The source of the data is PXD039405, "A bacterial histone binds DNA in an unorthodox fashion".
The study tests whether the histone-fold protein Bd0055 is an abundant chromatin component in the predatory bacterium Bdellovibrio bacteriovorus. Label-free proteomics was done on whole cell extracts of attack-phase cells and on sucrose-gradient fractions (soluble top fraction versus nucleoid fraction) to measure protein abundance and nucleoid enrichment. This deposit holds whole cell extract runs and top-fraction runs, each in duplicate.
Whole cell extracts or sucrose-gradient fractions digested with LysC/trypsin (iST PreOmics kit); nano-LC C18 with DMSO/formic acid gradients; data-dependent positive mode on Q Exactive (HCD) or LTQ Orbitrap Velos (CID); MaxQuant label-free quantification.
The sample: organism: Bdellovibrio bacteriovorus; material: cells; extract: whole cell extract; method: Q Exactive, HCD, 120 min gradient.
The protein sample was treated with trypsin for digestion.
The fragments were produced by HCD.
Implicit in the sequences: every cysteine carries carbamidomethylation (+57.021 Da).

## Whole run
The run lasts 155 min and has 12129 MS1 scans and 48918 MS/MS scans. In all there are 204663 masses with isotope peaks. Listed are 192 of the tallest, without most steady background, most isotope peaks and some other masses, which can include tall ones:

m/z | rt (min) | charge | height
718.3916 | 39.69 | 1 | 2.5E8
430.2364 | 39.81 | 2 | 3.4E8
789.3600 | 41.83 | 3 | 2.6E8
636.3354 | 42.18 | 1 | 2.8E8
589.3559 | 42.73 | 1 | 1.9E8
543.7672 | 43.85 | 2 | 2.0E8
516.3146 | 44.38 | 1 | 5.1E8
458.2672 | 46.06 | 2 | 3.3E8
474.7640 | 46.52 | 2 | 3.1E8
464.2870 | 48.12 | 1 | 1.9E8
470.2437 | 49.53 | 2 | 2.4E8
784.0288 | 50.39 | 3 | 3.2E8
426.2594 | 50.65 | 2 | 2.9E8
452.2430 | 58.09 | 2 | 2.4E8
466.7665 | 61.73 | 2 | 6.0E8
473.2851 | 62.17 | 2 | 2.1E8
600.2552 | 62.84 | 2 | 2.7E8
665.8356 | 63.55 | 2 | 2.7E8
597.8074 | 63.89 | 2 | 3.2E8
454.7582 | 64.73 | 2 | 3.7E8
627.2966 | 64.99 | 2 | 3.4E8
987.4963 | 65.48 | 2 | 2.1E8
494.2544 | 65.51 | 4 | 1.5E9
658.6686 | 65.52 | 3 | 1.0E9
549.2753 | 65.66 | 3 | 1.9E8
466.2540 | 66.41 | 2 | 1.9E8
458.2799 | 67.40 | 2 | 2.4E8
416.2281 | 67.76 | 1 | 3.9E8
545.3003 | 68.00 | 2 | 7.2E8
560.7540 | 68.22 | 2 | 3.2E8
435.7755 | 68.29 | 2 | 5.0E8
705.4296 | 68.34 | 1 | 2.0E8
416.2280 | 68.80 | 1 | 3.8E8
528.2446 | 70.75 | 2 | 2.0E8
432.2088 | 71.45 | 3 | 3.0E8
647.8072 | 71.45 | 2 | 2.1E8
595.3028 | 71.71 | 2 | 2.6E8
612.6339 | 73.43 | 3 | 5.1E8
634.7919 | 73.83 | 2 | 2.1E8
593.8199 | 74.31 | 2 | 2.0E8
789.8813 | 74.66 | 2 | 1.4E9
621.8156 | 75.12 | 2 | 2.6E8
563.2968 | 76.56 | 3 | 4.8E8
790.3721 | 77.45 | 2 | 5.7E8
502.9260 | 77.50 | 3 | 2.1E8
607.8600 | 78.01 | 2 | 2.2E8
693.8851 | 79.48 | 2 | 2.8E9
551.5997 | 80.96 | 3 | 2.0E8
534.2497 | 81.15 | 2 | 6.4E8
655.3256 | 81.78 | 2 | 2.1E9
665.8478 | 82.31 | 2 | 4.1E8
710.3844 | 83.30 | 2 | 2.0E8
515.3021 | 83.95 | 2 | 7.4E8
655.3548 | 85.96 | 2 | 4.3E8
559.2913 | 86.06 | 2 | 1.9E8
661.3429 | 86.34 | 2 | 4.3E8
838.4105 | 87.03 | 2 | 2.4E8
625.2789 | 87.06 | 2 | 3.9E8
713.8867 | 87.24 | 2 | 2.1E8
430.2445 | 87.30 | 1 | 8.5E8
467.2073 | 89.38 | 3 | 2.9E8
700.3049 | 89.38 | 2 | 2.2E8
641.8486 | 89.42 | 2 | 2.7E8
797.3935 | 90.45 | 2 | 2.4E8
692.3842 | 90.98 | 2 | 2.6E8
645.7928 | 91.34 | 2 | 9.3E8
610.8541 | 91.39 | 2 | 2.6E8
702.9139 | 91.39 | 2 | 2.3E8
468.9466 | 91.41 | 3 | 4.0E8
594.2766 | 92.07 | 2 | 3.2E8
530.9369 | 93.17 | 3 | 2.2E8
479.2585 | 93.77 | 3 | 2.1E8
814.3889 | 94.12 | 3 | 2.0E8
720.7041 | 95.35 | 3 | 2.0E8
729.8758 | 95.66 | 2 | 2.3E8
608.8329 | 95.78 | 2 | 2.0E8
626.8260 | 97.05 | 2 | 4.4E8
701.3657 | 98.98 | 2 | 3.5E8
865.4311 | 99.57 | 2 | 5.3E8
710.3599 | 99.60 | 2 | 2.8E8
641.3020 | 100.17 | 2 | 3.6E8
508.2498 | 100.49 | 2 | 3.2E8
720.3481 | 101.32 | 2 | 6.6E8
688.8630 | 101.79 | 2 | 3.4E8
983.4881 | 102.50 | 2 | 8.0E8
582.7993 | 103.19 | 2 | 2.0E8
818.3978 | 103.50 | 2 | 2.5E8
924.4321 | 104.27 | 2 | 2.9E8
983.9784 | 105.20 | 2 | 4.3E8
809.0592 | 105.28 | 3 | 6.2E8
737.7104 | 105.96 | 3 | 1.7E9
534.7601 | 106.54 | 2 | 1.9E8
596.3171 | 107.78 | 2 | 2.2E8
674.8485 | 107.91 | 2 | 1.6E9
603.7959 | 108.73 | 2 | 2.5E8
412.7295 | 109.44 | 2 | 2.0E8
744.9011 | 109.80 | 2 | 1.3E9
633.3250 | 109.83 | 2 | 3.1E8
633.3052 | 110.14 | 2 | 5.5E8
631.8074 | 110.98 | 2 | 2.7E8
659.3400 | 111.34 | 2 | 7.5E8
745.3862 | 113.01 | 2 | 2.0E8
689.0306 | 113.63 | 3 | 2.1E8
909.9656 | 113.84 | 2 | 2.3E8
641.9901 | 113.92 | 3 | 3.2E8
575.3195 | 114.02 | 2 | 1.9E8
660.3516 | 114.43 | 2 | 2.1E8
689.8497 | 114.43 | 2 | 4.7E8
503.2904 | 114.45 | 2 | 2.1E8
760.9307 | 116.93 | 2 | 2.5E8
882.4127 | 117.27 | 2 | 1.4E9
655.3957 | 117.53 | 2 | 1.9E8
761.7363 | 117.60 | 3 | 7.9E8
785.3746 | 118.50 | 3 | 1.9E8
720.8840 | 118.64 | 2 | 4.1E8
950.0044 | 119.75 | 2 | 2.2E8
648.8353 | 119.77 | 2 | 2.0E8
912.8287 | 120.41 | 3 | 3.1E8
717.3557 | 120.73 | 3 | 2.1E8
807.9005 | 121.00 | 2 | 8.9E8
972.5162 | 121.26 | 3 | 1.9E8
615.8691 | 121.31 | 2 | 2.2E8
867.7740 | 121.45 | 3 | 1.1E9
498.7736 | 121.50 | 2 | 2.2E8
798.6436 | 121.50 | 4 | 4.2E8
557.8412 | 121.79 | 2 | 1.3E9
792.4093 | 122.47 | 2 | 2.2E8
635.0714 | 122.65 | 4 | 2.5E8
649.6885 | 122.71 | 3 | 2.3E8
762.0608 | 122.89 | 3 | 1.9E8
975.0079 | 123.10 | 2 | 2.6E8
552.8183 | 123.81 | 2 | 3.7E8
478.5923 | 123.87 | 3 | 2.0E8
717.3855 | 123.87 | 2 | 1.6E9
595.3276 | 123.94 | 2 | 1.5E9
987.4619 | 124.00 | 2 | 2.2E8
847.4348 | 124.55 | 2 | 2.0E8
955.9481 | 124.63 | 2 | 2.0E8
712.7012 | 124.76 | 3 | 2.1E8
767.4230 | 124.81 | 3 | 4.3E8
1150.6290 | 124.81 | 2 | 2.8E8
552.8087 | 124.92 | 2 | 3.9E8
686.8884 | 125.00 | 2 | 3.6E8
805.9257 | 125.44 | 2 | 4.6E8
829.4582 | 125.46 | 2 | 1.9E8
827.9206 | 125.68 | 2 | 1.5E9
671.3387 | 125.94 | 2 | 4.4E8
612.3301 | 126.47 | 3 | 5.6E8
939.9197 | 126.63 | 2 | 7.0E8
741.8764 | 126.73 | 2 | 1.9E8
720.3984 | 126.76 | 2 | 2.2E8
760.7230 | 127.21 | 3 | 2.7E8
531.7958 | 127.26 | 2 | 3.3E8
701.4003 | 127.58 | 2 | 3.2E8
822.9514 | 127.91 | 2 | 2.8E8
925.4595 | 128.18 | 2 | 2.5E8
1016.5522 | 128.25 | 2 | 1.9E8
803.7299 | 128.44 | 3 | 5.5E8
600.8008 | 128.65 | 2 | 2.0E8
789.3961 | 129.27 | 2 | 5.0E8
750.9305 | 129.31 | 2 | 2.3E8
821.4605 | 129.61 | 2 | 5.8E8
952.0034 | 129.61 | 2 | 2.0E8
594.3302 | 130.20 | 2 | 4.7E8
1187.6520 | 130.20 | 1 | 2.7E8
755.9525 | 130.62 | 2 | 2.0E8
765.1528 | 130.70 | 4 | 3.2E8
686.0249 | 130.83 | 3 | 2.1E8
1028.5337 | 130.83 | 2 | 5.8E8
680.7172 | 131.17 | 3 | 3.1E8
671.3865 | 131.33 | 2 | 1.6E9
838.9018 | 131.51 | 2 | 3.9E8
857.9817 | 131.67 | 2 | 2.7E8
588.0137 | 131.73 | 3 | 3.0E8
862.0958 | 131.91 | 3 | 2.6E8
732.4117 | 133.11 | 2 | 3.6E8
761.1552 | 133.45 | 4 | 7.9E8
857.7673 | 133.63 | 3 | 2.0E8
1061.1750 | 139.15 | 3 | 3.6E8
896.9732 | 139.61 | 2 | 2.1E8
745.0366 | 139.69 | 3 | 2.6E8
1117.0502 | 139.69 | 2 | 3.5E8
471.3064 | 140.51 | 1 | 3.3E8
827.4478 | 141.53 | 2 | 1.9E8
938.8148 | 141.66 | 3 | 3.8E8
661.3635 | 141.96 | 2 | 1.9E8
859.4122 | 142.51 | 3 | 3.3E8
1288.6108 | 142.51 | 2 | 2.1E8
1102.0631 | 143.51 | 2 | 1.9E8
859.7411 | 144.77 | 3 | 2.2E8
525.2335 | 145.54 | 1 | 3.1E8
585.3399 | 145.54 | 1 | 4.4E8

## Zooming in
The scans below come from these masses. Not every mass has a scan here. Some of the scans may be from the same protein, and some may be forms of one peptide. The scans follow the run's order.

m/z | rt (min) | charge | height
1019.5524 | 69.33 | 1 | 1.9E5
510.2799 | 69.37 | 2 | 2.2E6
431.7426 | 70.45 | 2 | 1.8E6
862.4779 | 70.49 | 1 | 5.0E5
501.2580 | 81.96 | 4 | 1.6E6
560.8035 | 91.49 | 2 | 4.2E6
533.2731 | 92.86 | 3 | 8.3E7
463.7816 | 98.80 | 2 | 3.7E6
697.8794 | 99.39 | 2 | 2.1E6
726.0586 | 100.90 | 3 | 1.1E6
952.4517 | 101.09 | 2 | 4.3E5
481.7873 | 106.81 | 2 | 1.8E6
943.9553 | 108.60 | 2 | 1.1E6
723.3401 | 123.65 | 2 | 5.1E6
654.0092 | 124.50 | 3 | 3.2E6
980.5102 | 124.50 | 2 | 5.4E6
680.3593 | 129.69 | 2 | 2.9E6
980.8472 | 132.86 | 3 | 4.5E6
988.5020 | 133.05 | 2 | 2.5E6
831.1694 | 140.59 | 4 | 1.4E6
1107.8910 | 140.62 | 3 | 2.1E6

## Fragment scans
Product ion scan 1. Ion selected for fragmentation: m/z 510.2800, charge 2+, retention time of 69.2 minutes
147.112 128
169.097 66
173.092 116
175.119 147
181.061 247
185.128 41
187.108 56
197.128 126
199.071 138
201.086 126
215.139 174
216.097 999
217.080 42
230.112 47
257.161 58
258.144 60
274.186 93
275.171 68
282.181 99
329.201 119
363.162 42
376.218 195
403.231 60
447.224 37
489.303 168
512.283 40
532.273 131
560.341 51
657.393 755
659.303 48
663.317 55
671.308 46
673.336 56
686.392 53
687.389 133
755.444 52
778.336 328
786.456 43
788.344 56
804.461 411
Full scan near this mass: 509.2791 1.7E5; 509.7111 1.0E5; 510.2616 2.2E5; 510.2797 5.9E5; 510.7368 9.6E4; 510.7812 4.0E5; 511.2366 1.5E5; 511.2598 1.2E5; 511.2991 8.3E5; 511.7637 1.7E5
Assignment: SQFPALTQK (99%)
Fragment matches:
147.112	y1
169.097	int(PA)
185.128	int(AL)
197.128	int(LT-H2O)
199.071	b2-NH3
215.139	int(LT)
216.097	b2
230.112	int(TQ)
257.161	y2-H2O
258.144	y2-NH3
275.171	y2
282.181	int(PAL)
329.201	y6^2
363.162	b3
376.218	y3
489.303	y4
560.341	y5
657.393	y6
786.456	y7-H2O
804.461	y7

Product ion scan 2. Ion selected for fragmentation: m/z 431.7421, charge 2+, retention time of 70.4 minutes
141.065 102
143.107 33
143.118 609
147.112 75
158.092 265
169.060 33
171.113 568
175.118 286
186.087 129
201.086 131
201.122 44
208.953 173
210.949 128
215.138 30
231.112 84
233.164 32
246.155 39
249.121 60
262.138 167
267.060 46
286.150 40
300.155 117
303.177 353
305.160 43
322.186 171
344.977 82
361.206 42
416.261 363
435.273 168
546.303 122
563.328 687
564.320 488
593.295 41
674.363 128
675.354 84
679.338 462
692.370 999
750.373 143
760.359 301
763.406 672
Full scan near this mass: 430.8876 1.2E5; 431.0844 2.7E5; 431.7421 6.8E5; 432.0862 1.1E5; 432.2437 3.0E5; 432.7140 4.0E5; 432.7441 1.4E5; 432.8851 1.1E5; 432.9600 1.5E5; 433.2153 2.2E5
Assignment: VAEFLGAR (99%)
Fragment matches:
143.118	a2
158.092	y1-NH3
171.113	b2
175.118	y1
201.086	int(AE)
246.155	y2
286.150	y3-NH3
300.155	b3
303.177	y3
416.261	y4
546.303	y5-NH3
563.328	y5
674.363	y6-H2O
692.370	y6
763.406	y7

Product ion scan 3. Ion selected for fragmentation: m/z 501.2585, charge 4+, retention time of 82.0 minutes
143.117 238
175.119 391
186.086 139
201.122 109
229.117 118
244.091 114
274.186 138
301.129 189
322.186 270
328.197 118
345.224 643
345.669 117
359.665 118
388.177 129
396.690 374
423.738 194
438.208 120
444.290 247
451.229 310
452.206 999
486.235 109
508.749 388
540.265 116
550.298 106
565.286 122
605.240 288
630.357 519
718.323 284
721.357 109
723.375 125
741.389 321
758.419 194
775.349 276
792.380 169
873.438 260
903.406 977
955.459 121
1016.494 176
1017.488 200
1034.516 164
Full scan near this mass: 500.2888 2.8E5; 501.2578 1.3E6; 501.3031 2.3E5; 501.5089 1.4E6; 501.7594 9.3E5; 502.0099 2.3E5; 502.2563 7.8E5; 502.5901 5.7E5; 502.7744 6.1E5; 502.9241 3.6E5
Assignment: GAHHSDIGQILDQEGVAVR (99%)
Fragment matches:
175.119	y1
186.086	int(GQ)
201.122	int(DI-CO)
229.117	int(DI)
244.091	int(DQ)
274.186	y2
328.197	y3-NH3
345.224	y3
359.665	b7^2
388.177	b8^2
444.290	y4
452.206	b9^2
508.749	b10^2
565.286	b11^2
605.240	b6
630.357	y6
718.323	b7
741.389	y7-NH3
758.419	y7
775.349	b8
873.438	y8
903.406	b9
1016.494	b10
Likely also present: AVYHLEAGNVEFR/3 at m/z 502.26, with y2 322.186, y3 451.229, y4 550.298, y6 721.357, b9 955.459

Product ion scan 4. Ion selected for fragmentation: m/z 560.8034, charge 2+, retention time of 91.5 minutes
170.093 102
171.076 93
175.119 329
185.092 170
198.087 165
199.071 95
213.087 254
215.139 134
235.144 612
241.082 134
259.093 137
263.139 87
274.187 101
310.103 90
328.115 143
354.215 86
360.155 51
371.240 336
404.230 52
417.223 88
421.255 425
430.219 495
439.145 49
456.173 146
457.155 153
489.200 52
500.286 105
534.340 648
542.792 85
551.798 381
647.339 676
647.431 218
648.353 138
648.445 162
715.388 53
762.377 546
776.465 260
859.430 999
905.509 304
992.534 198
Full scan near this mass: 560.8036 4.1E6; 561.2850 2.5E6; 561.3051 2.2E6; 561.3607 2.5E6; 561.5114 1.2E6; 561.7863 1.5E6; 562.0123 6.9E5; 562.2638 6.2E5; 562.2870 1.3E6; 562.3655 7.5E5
Assignment: QSEEIIFVR (99%)
Fragment matches:
175.119	y1
198.087	b2-H2O
199.071	b2-NH3
274.187	y2
328.115	b3-NH3
404.230	y3-NH3
421.255	y3
456.173	b4-H2O
457.155	b4-NH3
534.340	y4
551.798	parent-H2O^2
776.465	y6
905.509	y7
992.534	y8
Likely also present: YVPDFEPVR/2 at m/z 561.28, with b2 263.139, y3 371.240, y4 500.286, y6 762.377, y7 859.430

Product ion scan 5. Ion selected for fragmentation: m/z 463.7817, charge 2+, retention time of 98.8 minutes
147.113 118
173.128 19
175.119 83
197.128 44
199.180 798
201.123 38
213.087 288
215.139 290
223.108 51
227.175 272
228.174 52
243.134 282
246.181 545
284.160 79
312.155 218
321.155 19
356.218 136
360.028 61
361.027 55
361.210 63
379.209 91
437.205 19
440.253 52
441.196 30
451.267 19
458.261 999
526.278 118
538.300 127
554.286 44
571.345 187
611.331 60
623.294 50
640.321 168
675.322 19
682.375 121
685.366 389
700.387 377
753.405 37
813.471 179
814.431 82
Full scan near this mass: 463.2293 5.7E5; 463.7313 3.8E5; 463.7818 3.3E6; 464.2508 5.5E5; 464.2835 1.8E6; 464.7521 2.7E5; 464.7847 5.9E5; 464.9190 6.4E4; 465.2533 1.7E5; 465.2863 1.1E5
Assignment: LLEIPDVK (99%)
Fragment matches:
147.113	y1
199.180	a2
213.087	int(PD)
215.139	int(LE-CO)
227.175	b2
243.134	int(LE)
246.181	y2
312.155	int(PDV)
356.218	b3
361.210	y3
440.253	y4-H2O
458.261	y4
571.345	y5
682.375	y6-H2O
700.387	y6
813.471	y7

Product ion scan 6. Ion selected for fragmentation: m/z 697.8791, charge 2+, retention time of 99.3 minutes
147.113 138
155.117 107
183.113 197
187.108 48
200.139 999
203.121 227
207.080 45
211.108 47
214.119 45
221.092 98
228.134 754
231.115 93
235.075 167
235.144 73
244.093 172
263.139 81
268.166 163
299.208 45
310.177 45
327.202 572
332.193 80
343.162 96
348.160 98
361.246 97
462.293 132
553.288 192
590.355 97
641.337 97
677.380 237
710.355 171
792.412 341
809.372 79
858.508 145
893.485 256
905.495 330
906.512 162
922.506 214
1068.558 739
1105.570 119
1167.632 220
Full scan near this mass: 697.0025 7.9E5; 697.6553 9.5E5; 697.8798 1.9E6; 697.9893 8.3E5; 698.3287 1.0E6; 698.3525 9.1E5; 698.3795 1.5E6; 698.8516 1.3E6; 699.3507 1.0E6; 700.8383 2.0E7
Assignment: NLVYLDSGATTLK (99%)
Fragment matches:
147.113	y1
200.139	a2
211.108	b2-NH3
228.134	b2
235.144	int(VY-CO)
263.139	int(VY)
299.208	a3
310.177	b3-NH3
327.202	b3
361.246	y3
462.293	y4
590.355	y6
677.380	y7
792.412	y8
905.495	y9
1068.558	y10
1167.632	y11

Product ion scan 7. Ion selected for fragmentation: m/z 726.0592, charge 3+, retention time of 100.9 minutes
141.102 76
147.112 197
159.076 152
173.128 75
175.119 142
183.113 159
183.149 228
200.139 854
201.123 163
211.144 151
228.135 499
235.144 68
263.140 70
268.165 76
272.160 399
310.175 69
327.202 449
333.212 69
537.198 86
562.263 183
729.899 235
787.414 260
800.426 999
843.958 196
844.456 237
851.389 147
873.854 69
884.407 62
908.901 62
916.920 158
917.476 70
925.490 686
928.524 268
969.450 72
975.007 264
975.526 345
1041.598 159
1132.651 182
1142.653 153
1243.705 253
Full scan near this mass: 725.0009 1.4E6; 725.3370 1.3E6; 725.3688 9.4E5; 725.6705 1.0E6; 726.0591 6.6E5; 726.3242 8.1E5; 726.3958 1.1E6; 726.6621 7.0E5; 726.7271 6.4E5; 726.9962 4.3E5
Relative to scan 6, this peptide measures about 781.41 Da heavier. The peaks in common include scan 6's b2 and b3. Moved by the same mass: that scan's y1 to 928.524 (y8 here), y3 to 1142.653 (y10 here), y4 to 1243.705 (y11 here).
Assignment: NLVYLDSGATTLKPQSVVDR (99%)
Fragment matches:
175.119	y1
200.139	a2
228.135	b2
235.144	int(VY-CO)
263.140	int(VY)
310.175	b3-NH3
327.202	b3
729.899	y14^2
787.414	y15^2
800.426	y7
843.958	y16^2
844.456	y16^2 isotope
925.490	y17^2
928.524	y8
975.007	y18^2
1041.598	y9
1142.653	y10
1243.705	y11

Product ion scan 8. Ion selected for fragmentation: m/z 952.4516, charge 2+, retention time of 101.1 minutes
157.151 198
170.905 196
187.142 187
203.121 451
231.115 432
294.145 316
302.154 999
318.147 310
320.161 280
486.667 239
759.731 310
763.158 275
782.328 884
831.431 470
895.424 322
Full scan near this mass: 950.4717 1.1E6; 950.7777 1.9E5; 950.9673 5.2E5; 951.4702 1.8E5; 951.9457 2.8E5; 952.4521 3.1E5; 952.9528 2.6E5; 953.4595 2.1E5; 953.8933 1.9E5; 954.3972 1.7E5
Assignment: MVAFTASSNVLGTNTDM[+15.9949]K selected as M+1 (90%)
Fragment matches:
203.121	a2
231.115	b2
294.145	y2
302.154	b3
320.161	int(AFT)
782.328	y7
895.424	y8

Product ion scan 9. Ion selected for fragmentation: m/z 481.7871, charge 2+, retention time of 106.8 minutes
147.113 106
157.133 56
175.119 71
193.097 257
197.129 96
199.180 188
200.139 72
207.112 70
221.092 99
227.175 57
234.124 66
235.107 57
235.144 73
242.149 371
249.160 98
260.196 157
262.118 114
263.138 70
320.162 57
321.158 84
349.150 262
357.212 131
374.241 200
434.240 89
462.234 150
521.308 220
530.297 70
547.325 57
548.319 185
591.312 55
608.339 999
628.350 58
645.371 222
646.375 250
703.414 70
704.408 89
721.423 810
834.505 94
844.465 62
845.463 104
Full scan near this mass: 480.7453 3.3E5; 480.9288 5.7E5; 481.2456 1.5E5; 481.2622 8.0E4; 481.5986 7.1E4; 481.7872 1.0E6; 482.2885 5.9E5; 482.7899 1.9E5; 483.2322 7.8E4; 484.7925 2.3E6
Assignment: GAILSFNLK (99%)
Fragment matches:
147.113	y1
199.180	int(IL-CO)
207.112	int(SF-CO)
227.175	int(IL)
234.124	int(FN-CO)
235.107	int(SF)
242.149	b3
260.196	y2
262.118	int(FN)
349.150	int(SFN)
357.212	y3-NH3
374.241	y3
462.234	int(LSFN)
521.308	y4
591.312	y5-NH3
608.339	y5
703.414	y6-H2O
721.423	y6
834.505	y7

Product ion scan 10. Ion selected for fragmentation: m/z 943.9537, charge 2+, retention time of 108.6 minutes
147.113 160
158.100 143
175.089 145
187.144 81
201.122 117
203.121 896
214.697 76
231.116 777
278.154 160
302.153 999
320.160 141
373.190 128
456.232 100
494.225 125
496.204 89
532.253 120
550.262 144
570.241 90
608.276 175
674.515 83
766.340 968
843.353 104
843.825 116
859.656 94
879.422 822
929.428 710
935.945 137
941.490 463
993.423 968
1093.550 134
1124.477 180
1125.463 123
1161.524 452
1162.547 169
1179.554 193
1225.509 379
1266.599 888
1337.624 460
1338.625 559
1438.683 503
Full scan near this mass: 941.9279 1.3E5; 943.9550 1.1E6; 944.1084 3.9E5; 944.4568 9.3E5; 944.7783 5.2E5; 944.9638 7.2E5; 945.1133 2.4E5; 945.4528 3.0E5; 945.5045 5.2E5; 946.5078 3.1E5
Assignment: MVAFTASSNVLGTNTDMK (99%)
Fragment matches:
147.113	y1
203.121	a2
231.116	b2
278.154	y2
302.153	b3
320.160	int(AFT)
494.225	y4
532.253	b5-H2O
550.262	b5
608.276	y5
766.340	y7
879.422	y8
1162.547	y11-NH3
1179.554	y11
1266.599	y12
1337.624	y13
1338.625	y13 isotope
1438.683	y14

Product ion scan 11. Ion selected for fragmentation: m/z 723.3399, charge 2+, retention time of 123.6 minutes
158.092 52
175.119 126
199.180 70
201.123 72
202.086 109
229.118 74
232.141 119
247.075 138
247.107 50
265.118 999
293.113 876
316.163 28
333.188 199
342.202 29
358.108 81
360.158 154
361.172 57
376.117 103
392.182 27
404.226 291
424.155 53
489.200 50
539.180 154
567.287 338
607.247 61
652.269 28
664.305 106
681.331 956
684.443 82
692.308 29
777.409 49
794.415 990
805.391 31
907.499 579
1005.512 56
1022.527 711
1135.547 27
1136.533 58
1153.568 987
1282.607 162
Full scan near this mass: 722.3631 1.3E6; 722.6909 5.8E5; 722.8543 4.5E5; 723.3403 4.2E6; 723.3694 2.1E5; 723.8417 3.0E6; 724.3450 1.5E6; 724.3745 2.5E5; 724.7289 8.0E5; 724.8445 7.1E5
Assignment: YEMDLLNYATGR (99%)
Fragment matches:
158.092	y1-NH3
175.119	y1
201.123	int(DL-CO)
229.118	int(DL)
232.141	y2
247.075	int(MD)
265.118	a2
293.113	b2
316.163	y3-NH3
333.188	y3
342.202	int(DLL)
358.108	int(EMD-H2O)
360.158	int(MDL)
376.117	int(EMD)
404.226	y4
424.155	b3
489.200	int(EMDL)
539.180	b4
567.287	y5
652.269	b5
664.305	y6-NH3
681.331	y6
794.415	y7
907.499	y8
1022.527	y9
1135.547	y10-H2O
1136.533	y10-NH3
1153.568	y10
1282.607	y11

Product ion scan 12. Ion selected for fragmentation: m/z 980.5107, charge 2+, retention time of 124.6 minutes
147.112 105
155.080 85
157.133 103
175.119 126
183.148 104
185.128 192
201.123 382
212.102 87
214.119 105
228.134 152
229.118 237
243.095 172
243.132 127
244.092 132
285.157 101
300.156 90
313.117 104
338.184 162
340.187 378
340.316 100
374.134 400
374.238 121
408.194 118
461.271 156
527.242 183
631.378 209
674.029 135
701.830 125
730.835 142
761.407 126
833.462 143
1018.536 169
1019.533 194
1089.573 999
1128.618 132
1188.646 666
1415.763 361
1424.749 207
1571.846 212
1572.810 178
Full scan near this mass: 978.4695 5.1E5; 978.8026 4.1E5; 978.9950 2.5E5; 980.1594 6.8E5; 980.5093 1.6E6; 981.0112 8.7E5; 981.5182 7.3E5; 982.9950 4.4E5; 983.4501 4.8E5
Assignment: GTTEGVNLVANSWGLSNLK (99%)
Fragment matches:
147.112	y1
285.157	int(VAN)
374.238	y3
461.271	y4
527.242	b6-H2O
631.378	y6
1018.536	y9
1019.533	y9 isotope
1089.573	y10
1188.646	y11
1415.763	y13
1571.846	y15

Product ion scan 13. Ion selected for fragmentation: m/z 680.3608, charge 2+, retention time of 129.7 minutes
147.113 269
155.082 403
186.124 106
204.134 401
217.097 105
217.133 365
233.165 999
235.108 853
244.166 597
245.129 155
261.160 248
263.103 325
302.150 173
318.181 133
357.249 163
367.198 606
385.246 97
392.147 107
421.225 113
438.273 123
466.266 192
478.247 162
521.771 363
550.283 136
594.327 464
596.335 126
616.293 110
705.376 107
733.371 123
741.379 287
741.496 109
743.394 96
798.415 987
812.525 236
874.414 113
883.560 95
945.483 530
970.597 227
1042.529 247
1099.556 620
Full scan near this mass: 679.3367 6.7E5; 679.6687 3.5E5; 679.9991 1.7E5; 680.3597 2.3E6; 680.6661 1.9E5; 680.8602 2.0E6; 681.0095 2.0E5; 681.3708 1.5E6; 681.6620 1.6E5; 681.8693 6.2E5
Assignment: LFGPFGFGAVYGK (99%)
Fragment matches:
147.113	y1
155.082	int(GP)
186.124	y2-H2O
204.134	y2
217.133	int(PF-CO)
233.165	a2
245.129	int(PF)
261.160	b2
302.150	int(FGP)
318.181	b3
367.198	y3
466.266	y4
521.771	y10^2
550.283	y11^2
594.327	y6
798.415	y8
945.483	y9
1042.529	y10
1099.556	y11

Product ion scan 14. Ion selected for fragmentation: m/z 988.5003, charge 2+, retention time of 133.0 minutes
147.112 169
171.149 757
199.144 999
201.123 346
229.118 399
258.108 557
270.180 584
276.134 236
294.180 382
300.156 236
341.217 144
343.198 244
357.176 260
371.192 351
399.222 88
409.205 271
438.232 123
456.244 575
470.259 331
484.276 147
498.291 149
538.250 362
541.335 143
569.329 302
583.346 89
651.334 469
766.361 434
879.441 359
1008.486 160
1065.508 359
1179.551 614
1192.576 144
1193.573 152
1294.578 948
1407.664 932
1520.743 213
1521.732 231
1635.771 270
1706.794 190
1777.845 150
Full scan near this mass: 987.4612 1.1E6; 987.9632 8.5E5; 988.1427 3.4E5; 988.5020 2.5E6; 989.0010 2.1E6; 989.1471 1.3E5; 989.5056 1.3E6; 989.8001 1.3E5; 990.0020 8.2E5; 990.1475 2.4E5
Assignment: VVAADILDNGELDLEDFK (99%)
Fragment matches:
147.112	y1
171.149	a2
199.144	b2
201.123	int(DI-CO)
229.118	int(DI)
258.108	int(AAD)
270.180	b3
294.180	y2
300.156	int(ADI)
341.217	b4
357.176	int(VAAD)
371.192	int(AADI)
409.205	y3
438.232	b5-H2O
456.244	b5
538.250	y4
541.335	a6
569.329	b6
651.334	y5
766.361	y6
879.441	y7
1008.486	y8
1065.508	y9
1179.551	y10
1294.578	y11
1407.664	y12
1520.743	y13
1635.771	y14
1706.794	y15
1777.845	y16

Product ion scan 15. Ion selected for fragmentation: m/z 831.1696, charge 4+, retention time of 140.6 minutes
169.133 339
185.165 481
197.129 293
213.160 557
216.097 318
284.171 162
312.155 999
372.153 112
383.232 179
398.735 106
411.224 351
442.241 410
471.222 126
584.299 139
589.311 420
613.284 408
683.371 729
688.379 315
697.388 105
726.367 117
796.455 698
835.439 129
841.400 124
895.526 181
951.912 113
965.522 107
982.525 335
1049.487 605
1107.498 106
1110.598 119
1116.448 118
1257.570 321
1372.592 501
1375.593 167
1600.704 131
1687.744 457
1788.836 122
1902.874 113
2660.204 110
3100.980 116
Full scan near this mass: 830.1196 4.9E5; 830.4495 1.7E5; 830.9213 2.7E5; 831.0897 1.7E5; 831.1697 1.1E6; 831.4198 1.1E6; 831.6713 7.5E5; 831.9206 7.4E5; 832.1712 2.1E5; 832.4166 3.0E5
Assignment: VLVDGAQIVSQLPVDVSDIDCDFFVFSAHK selected as M+1 (99%)
Fragment matches:
169.133	int(PV-CO)
185.165	a2
197.129	int(PV)
213.160	b2
216.097	int(SQ)
284.171	y2
312.155	int(PVD)
372.153	int(DGAQ)
411.224	int(PVDV)
442.241	y4
589.311	y5
613.284	int(PVDVSD)
683.371	b7
688.379	y6
796.455	b8
835.439	y7
895.526	b9
965.522	b10-NH3
982.525	y8
1049.487	y18^2
1110.598	b11
1257.570	y10
1372.592	y11
1600.704	y13
1687.744	y14

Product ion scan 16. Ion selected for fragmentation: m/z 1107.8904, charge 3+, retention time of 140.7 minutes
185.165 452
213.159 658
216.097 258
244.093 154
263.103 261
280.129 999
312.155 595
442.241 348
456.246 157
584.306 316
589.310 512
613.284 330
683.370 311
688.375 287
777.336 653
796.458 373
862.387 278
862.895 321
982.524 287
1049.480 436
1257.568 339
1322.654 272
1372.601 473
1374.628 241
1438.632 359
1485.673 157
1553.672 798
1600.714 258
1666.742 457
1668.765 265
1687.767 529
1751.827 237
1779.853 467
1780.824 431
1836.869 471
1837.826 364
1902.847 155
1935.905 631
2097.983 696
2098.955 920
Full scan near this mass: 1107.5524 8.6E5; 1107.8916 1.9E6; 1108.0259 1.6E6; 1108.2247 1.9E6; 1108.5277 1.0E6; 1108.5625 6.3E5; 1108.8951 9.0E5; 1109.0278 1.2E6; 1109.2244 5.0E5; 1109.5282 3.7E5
Assignment: VLVDGAQIVSQLPVDVSDIDCDFFVFSAHK selected as M+1 (90%)
Fragment matches:
185.165	a2
213.159	b2
244.093	int(DGA)
312.155	int(PVD)
442.241	y4
589.310	y5
613.284	int(PVDVSD)
683.370	b7
688.375	y6
796.458	b8
982.524	y8
1049.480	y18^2
1257.568	y10
1372.601	y11
1485.673	y12
1600.714	y13
1687.767	y14
2097.983	y18

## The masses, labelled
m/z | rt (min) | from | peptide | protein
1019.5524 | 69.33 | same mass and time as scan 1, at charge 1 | SQFPALTQK | csdB
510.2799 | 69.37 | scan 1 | SQFPALTQK | csdB
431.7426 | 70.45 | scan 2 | VAEFLGAR | csdB
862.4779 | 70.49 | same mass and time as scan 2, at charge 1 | VAEFLGAR | csdB
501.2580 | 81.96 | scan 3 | GAHHSDIGQILDQEGVAVR | csdB
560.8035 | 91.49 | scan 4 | QSEEIIFVR | csdB
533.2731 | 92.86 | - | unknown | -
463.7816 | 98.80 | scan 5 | LLEIPDVK | csdB
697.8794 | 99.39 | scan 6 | NLVYLDSGATTLK | csdB
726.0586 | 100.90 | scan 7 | NLVYLDSGATTLKPQSVVDR | csdB
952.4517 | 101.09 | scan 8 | MVAFTASSNVLGTNTDM[+15.9949]K selected as M+1 | csdB
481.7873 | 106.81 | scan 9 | GAILSFNLK | csdB
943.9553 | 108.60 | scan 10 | MVAFTASSNVLGTNTDMK | csdB
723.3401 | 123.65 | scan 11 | YEMDLLNYATGR | csdB
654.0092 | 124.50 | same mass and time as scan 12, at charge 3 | GTTEGVNLVANSWGLSNLK | csdB
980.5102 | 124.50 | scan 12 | GTTEGVNLVANSWGLSNLK | csdB
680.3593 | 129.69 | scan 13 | LFGPFGFGAVYGK | csdB
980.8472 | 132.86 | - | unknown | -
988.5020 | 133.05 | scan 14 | VVAADILDNGELDLEDFK | csdB
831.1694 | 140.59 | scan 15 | VLVDGAQIVSQLPVDVSDIDCDFFVFSAHK selected as M+1 | csdB
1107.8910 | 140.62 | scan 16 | VLVDGAQIVSQLPVDVSDIDCDFFVFSAHK selected as M+1 | csdB

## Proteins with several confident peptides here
- Scans 1, 2, 3, 4, 5, 6, 7, 8, 9, 10, 11, 12, 13, 14, 15 and 16: 14 peptides of Cysteine desulfurase (csdB, Q6MRA3). These scans cover residues 13-21, 26-45, 79-114, 144-161, 170-187, 200-242, 307-326 and 335-362 of its 409 residues.